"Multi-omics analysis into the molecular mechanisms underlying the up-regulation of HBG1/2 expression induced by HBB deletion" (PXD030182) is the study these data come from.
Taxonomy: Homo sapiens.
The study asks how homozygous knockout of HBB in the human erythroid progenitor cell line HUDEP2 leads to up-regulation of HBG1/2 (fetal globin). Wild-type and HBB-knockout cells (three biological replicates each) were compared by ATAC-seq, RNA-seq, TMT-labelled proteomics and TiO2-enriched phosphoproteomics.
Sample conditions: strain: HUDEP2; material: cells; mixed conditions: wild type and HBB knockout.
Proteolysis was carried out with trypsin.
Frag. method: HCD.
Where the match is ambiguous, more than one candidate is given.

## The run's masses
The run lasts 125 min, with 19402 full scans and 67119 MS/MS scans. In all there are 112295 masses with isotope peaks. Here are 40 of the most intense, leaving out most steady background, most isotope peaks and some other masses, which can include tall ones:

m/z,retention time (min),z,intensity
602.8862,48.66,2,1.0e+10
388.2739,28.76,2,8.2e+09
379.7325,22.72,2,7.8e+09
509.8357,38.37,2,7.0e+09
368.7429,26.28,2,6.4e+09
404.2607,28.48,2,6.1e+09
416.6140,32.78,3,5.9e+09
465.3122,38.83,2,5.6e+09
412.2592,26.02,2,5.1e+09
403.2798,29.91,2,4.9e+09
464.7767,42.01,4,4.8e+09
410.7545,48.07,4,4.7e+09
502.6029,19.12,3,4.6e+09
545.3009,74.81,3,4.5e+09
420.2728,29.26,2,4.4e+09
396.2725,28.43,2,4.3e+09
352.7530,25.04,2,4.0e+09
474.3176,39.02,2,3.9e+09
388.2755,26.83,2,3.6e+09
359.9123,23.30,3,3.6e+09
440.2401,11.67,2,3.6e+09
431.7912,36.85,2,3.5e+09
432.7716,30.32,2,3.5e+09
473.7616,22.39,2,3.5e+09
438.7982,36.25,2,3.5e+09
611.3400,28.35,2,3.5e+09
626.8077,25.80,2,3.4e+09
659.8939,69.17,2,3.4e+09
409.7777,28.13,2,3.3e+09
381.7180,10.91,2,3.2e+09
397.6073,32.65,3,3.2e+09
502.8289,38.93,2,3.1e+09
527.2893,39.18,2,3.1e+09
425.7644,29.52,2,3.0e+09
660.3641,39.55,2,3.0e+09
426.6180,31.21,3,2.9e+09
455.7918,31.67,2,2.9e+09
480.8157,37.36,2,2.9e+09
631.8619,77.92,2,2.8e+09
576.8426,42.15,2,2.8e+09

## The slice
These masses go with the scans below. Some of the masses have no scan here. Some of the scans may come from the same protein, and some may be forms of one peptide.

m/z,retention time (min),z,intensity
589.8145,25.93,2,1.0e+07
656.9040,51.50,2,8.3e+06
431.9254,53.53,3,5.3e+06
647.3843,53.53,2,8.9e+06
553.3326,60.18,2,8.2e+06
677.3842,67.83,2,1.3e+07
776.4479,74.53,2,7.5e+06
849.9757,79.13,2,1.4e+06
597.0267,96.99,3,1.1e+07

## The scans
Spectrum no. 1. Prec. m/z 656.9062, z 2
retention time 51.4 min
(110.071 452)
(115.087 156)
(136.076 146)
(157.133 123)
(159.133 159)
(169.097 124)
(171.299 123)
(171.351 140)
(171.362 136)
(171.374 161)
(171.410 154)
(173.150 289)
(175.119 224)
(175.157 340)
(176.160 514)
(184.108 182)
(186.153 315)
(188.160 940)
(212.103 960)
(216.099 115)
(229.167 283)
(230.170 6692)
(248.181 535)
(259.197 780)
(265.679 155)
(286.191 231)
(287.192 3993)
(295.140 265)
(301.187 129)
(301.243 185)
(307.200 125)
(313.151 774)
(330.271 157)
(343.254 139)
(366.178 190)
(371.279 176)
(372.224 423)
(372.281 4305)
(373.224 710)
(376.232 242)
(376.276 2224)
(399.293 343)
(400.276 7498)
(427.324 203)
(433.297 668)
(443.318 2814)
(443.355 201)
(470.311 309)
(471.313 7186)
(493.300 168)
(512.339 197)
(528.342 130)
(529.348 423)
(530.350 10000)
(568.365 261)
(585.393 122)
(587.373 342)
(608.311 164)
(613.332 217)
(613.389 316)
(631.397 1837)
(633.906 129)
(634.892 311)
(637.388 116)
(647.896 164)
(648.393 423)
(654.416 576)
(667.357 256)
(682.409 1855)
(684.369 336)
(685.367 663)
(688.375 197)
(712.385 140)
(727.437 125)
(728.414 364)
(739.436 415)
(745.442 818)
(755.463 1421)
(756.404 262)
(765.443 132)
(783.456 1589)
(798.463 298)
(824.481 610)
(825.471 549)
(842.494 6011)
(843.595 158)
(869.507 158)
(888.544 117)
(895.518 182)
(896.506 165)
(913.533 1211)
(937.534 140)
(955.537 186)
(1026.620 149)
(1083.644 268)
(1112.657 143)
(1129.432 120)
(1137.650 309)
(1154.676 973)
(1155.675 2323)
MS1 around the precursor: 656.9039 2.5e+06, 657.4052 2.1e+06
Identified fragments: 376.276 = y1 | 433.297 = y2 | 530.350 = y3 | 631.397 = y4 | 745.442 = y5 | 373.224 = y5(2+) | 842.494 = y6 | 913.533 = y7 | 1026.620 = y8 | 287.192 = b1 | 400.276 = b2 | 471.313 = b3 | 568.365 = b4 | 682.409 = b5 | 783.456 = b6 | 937.534 = b8 | 512.339 = y3-18 | 613.389 = y4-18 | 307.200 = y4-18(2+) | 727.437 = y5-18 | 728.414 = y5-17 | 824.481 = y6-18 | 825.471 = y6-17 | 895.518 = y7-18 | 896.506 = y7-17 | 765.443 = b6-18 | 259.197 = a1 | 372.281 = a2 | 443.318 = a3 | 654.416 = a5 | 755.463 = a6 | 647.896 = precursor-18(2+) | 648.393 = precursor-17(2+) | 169.097 = int(AP) | 184.108 = int(PN-28) | 212.103 = int(PN) | 216.099 = int(NT) | 295.140 = int(PNT-18) | 313.151 = int(PNT) | 230.170 = intact tag
Candidate sequences:
1. [TMT6plex]-GLAPNTPGK[TMT6plex] | confident

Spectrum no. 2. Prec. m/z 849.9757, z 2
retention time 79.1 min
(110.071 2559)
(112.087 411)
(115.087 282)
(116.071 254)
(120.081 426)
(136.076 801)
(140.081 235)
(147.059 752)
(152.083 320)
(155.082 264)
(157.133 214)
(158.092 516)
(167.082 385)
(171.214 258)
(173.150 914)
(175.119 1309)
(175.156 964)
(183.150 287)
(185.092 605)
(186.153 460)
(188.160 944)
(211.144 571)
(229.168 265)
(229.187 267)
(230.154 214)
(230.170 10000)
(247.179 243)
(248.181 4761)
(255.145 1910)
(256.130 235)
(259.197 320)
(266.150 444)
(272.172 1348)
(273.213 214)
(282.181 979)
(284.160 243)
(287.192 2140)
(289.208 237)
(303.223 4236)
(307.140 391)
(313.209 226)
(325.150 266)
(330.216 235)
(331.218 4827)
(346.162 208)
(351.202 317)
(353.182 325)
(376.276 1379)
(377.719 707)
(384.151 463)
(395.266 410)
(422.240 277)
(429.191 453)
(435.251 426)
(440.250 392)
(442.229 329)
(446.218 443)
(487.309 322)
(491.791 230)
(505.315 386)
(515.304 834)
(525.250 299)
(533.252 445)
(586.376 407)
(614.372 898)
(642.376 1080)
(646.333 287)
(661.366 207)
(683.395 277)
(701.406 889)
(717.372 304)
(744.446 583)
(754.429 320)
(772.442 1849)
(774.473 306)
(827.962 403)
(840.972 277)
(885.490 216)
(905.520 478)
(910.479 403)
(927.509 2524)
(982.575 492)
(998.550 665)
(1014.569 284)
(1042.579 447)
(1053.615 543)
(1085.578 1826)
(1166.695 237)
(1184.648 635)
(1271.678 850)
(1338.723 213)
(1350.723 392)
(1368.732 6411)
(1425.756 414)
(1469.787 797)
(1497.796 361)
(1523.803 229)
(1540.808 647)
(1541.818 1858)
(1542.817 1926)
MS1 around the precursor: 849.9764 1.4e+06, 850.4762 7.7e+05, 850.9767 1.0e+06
Identified fragments: 175.119 = y1 | 272.172 = y2 | 446.218 = y3 | 533.252 = y4 | 646.333 = y5 | 717.372 = y6 | 927.509 = y8 | 998.550 = y9 | 1085.578 = y10 | 1184.648 = y11 | 1271.678 = y12 | 1368.732 = y13 | 331.218 = b1 | 515.304 = b3 | 614.372 = b4 | 701.406 = b5 | 772.442 = b6 | 982.575 = b8 | 1053.615 = b9 | 1166.695 = b10 | 158.092 = y1-17 | 255.145 = y2-17 | 429.191 = y3-17 | 910.479 = y8-17 | 1350.723 = y13-18 | 683.395 = b5-18 | 754.429 = b6-18 | 303.223 = a1 | 487.309 = a3 | 586.376 = a4 | 744.446 = a6 | 840.972 = precursor-18(2+) | 167.082 = int(PS-18) | 183.150 = int(PL-28) | 185.092 = int(PS) | 211.144 = int(PL) | 256.130 = int(SAP) | 266.150 = int(PSV-18) | 282.181 = int(APL) | 284.160 = int(PSV) | 395.266 = int(PLAL) | 442.229 = int(PSVSA) | 112.087 = imm. R-17 | 230.170 = intact tag
Candidate sequences:
1. [+229.1629]-TPSVSAPLALSC[+71.0371]PR | fairly confident

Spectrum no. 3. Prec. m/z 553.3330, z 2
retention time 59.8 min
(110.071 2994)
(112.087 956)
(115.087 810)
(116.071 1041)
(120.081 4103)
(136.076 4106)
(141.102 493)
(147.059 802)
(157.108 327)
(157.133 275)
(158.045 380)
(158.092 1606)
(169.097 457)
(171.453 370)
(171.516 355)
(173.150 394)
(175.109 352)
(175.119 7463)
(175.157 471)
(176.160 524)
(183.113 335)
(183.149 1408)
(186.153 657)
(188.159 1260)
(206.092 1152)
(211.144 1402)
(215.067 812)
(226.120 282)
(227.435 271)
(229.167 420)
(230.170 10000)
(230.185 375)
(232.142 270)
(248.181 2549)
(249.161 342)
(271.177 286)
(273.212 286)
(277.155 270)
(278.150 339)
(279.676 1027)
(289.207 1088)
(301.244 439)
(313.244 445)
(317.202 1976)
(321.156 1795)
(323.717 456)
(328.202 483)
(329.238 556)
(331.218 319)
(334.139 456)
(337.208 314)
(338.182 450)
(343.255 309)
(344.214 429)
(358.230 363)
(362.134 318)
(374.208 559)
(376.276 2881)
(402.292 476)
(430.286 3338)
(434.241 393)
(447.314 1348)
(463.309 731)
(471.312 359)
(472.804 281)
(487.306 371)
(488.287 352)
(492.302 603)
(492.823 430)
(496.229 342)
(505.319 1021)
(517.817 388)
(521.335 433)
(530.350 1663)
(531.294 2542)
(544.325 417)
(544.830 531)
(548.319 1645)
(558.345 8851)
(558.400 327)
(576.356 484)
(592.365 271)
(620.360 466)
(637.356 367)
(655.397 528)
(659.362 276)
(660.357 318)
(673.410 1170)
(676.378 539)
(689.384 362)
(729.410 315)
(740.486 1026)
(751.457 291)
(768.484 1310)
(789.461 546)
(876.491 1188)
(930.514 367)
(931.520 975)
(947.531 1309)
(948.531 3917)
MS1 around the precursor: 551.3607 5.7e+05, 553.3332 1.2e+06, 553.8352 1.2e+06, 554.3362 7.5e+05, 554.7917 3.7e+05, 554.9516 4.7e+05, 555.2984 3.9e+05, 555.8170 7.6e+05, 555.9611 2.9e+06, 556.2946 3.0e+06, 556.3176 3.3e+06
Identified fragments: 175.119 = y1 | 338.182 = y2 | 548.319 = y4 | 676.378 = y5 | 789.461 = y6 | 317.202 = b1 | 430.286 = b2 | 558.345 = b3 | 655.397 = b4 | 768.484 = b5 | 157.108 = y1-18 | 158.092 = y1-17 | 321.156 = y2-17 | 434.241 = y3-17 | 531.294 = y4-17 | 751.457 = b5-17 | 289.207 = a1 | 402.292 = a2 | 530.350 = a3 | 740.486 = a5 | 544.325 = precursor-18(2+) | 374.208 = int(PLY) | 112.087 = imm. R-17 | 136.076 = imm. Y | 230.170 = intact tag | 544.830 = precursor-18(2+) M+1
Candidate sequences:
1. [TMT6plex]-SLQPLYR | confident

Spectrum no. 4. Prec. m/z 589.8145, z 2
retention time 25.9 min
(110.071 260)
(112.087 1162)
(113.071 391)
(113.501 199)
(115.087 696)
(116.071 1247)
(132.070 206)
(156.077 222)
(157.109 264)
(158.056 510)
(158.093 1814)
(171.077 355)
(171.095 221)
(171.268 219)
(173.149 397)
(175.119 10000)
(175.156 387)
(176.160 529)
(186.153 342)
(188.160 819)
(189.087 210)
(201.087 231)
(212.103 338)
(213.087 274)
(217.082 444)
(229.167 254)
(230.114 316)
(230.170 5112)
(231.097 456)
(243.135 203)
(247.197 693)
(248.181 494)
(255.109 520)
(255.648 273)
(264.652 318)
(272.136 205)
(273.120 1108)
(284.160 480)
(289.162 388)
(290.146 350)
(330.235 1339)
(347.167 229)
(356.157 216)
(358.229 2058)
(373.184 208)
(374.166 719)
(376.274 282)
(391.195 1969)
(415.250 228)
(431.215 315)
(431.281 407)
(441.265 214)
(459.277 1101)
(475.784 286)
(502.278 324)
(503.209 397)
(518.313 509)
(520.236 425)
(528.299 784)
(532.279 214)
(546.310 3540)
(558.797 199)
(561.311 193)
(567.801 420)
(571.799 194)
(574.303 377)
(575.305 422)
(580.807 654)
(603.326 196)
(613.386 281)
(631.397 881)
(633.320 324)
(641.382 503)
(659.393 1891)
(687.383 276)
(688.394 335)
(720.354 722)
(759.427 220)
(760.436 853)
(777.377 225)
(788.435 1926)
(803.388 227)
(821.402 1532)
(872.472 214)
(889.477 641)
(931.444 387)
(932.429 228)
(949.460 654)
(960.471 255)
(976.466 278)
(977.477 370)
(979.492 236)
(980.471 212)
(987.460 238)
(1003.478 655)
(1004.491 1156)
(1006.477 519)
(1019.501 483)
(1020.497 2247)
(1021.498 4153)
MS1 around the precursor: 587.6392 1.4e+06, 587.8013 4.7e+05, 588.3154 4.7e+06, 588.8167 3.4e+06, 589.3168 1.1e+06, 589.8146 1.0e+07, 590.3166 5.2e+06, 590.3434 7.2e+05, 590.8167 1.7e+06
Identified fragments: 175.119 = y1 | 290.146 = y2 | 391.195 = y3 | 520.236 = y4 | 633.320 = y5 | 720.354 = y6 | 821.402 = y7 | 358.229 = b1 | 459.277 = b2 | 546.310 = b3 | 659.393 = b4 | 788.435 = b5 | 889.477 = b6 | 157.109 = y1-18 | 158.093 = y1-17 | 272.136 = y2-18 | 273.120 = y2-17 | 373.184 = y3-18 | 374.166 = y3-17 | 503.209 = y4-17 | 803.388 = y7-18 | 441.265 = b2-18 | 528.299 = b3-18 | 641.382 = b4-18 | 330.235 = a1 | 431.281 = a2 | 518.313 = a3 | 631.397 = a4 | 760.436 = a5 | 580.807 = precursor-18(2+) | 171.077 = int(TS-18) | 189.087 = int(TS) | 213.087 = int(ET-18) | 217.082 = int(TD) | 231.097 = int(ET) | 243.135 = int(IE) | 431.215 = int(TSIE) | 112.087 = imm. R-17 | 230.170 = intact tag
Candidate sequences:
1. [TMT6plex]-QTSIETDR | confident

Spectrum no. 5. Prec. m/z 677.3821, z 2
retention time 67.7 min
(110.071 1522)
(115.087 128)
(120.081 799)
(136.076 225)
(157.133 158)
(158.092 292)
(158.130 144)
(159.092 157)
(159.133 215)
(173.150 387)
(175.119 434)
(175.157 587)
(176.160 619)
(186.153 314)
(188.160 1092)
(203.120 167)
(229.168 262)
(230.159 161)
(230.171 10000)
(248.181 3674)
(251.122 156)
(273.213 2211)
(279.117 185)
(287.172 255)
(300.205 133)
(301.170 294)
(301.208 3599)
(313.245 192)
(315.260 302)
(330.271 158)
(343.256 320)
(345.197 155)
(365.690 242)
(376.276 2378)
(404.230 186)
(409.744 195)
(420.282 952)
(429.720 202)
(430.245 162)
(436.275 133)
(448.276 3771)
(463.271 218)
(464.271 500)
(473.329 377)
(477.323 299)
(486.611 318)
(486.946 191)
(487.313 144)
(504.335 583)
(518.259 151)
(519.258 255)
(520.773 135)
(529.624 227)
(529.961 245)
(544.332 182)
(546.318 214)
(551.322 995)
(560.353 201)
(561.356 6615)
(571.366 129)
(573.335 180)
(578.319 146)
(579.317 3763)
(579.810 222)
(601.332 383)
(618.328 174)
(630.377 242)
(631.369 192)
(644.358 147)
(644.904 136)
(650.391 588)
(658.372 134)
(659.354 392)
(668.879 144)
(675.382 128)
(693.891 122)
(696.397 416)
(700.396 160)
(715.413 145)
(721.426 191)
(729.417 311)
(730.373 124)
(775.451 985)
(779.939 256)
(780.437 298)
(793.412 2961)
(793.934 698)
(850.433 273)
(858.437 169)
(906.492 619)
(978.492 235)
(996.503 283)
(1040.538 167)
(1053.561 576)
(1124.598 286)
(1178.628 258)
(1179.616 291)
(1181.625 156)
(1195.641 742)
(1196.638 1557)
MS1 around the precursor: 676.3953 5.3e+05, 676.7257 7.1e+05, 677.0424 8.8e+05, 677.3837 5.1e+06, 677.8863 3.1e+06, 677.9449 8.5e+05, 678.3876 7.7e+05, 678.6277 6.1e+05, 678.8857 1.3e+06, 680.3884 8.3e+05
Identified fragments: 376.276 = y1 | 504.335 = y2 | 561.356 = y3 | 775.451 = y5 | 906.492 = y6 | 1053.561 = y7 | 301.208 = b1 | 448.276 = b2 | 579.317 = b3 | 793.412 = b5 | 850.433 = b6 | 978.492 = b7 | 487.313 = y2-17 | 544.332 = y3-17 | 658.372 = y4-18 | 659.354 = y4-17 | 273.213 = a1 | 420.282 = a2 | 551.322 = a3 | 251.122 = int(FM-28) | 279.117 = int(FM) | 120.081 = imm. F | 230.171 = intact tag
Candidate sequences:
1. [TMT6plex]-AFMVN[Deamidated]GQK[TMT6plex] | confident

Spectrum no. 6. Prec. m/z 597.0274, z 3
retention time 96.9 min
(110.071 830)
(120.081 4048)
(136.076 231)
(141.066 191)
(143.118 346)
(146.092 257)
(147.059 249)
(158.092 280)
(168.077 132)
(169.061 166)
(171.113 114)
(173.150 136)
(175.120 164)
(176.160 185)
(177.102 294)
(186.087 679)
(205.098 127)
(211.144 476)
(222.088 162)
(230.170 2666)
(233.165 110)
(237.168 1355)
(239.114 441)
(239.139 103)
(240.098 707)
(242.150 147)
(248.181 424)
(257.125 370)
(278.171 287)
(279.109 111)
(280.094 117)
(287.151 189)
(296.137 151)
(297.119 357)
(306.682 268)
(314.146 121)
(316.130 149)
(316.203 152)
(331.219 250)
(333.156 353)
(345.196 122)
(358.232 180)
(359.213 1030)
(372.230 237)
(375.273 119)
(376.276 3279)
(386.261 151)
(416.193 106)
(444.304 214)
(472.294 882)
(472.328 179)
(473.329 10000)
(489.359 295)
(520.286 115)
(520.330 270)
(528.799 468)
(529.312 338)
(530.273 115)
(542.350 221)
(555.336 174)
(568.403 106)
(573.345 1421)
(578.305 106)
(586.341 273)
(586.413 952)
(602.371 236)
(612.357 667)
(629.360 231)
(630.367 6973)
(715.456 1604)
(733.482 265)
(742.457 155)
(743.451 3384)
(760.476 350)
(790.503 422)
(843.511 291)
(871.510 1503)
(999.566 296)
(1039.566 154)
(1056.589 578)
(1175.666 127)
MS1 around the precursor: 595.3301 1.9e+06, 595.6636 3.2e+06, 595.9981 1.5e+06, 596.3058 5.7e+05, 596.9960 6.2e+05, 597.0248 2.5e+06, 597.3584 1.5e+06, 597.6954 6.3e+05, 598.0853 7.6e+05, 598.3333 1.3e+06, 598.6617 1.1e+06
Identified fragments: 376.276 = y1 | 473.329 = y2 | 237.168 = y2(2+) | 586.413 = y3 | 733.482 = y4 | 790.503 = y5 | 359.213 = b1 | 472.294 = b2 | 573.345 = b3 | 630.367 = b4 | 743.451 = b5 | 871.510 = b6 | 999.566 = b7 | 1056.589 = b8 | 568.403 = y3-18 | 555.336 = b3-18 | 612.357 = b4-18 | 1039.566 = b8-17 | 331.219 = a1 | 444.304 = a2 | 602.371 = a4 | 715.456 = a5 | 843.511 = a6 | 143.118 = int(GI-28) | 158.092 = int(QG-28) | 171.113 = int(GI) | 177.102 = int(GF-28) | 186.087 = int(QG) | 205.098 = int(GF) | 211.144 = int(LP) | 242.150 = int(IQ) | 257.125 = int(QQ) | 314.146 = int(QQG) | 333.156 = int(QGF) | 120.081 = imm. F | 230.170 = intact tag
Candidate sequences:
1. [TMT6plex]-ELTGIQQGFLPK[TMT6plex] | confident

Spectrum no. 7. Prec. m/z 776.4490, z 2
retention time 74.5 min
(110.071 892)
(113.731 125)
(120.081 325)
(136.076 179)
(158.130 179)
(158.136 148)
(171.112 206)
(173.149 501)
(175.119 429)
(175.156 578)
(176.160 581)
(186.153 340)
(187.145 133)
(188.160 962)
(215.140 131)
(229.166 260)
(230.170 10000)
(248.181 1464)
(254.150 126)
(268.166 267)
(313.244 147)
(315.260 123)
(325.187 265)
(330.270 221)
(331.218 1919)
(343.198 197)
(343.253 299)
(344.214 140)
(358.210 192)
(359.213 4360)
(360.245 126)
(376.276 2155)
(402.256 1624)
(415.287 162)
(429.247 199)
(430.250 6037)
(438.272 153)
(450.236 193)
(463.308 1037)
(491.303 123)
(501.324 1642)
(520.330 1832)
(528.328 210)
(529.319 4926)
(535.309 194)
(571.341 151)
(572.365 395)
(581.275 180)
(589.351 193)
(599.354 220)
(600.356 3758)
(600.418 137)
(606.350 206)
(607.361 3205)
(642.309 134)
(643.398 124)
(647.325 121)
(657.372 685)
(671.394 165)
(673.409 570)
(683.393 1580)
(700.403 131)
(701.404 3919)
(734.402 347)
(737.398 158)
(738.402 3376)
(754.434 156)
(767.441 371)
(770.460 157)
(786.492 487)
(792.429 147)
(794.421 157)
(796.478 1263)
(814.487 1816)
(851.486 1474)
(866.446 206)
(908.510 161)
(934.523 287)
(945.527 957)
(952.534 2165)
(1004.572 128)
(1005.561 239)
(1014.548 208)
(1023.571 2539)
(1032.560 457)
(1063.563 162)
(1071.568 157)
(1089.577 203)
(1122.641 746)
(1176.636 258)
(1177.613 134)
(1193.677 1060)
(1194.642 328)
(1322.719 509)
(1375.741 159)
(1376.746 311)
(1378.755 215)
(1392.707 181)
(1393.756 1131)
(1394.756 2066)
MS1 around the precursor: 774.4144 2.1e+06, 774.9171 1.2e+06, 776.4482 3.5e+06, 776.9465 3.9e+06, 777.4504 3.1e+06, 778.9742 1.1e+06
Identified fragments: 376.276 = y1 | 463.308 = y2 | 520.330 = y3 | 607.361 = y4 | 738.402 = y5 | 851.486 = y6 | 952.534 = y7 | 1023.571 = y8 | 1122.641 = y9 | 1193.677 = y10 | 359.213 = b1 | 430.250 = b2 | 529.319 = b3 | 600.356 = b4 | 701.404 = b5 | 814.487 = b6 | 945.527 = b7 | 1032.560 = b8 | 1089.577 = b9 | 589.351 = y4-18 | 934.523 = y7-18 | 1005.561 = y8-18 | 683.393 = b5-18 | 796.478 = b6-18 | 1014.548 = b8-18 | 1071.568 = b9-18 | 331.218 = a1 | 402.256 = a2 | 501.324 = a3 | 673.409 = a5 | 786.492 = a6 | 1004.572 = a8 | 767.441 = precursor-18(2+) | 171.112 = int(AV) | 187.145 = int(TI-28) | 215.140 = int(TI) | 343.198 = int(AVAT) | 230.170 = intact tag
Candidate sequences:
1. [TMT6plex]-EAVATIMSGSK[TMT6plex] | confident

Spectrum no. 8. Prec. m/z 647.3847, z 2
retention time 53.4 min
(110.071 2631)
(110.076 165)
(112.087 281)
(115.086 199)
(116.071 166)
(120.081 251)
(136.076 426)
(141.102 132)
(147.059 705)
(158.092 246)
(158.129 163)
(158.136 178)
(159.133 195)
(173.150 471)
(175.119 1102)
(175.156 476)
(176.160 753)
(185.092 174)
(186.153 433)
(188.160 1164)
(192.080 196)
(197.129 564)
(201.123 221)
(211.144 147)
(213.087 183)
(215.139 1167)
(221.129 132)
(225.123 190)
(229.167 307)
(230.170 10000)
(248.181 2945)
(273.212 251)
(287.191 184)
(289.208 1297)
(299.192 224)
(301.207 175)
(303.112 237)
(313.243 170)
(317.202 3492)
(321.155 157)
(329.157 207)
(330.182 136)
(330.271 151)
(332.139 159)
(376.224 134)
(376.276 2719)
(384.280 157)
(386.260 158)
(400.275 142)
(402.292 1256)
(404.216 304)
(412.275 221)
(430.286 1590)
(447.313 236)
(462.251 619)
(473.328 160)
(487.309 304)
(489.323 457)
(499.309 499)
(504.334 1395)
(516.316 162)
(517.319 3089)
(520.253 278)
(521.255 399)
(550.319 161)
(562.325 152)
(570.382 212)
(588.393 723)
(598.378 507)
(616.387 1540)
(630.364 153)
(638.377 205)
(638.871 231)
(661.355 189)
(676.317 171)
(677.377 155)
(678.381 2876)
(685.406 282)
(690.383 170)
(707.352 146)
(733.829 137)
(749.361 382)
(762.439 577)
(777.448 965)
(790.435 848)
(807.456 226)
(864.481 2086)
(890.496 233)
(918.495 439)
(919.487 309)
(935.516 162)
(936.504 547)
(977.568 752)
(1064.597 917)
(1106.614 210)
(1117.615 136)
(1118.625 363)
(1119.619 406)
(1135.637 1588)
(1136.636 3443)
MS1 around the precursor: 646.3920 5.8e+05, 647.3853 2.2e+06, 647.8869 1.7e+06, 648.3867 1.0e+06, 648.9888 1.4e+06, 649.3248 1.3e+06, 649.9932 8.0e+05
Identified fragments: 376.276 = y1 | 504.334 = y2 | 678.381 = y3 | 777.448 = y4 | 864.481 = y5 | 977.568 = y6 | 317.202 = b1 | 430.286 = b2 | 517.319 = b3 | 616.387 = b4 | 790.435 = b5 | 918.495 = b6 | 487.309 = y2-17 | 661.355 = y3-17 | 412.275 = b2-18 | 499.309 = b3-18 | 598.378 = b4-18 | 289.208 = a1 | 402.292 = a2 | 489.323 = a3 | 588.393 = a4 | 762.439 = a5 | 890.496 = a6 | 638.377 = precursor-18(2+) | 638.871 = precursor-17(2+) | 230.170 = intact tag
Candidate sequences:
1. [+229.1629]-SISVC[+71.0371]QK[+229.1629] | fairly confident

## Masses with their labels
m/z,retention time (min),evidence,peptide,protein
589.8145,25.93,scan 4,[TMT6plex]-QTSIETDR,RABGEF1
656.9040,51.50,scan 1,[TMT6plex]-GLAPNTPGK[TMT6plex],PRC1
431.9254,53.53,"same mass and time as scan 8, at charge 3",[+229.1629]-SISVC[+71.0371]QK[+229.1629],PRC1
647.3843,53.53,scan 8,[+229.1629]-SISVC[+71.0371]QK[+229.1629],PRC1
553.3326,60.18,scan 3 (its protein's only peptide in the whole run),[TMT6plex]-SLQPLYR,DNASE2 (rests on one peptide)
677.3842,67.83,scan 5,[TMT6plex]-AFMVN[Deamidated]GQK[TMT6plex],PRC1
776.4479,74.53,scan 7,[TMT6plex]-EAVATIMSGSK[TMT6plex],PRC1
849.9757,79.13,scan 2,[+229.1629]-TPSVSAPLALSC[+71.0371]PR,LIMD1
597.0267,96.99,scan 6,[TMT6plex]-ELTGIQQGFLPK[TMT6plex],BAG1

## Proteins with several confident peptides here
- Scans 1, 5, 7 and 8: 4 peptides of Protein regulator of cytokinesis 1 (PRC1, O43663). These scans cover residues 68-74, 258-268, 420-427 and 476-484 of its 620 residues.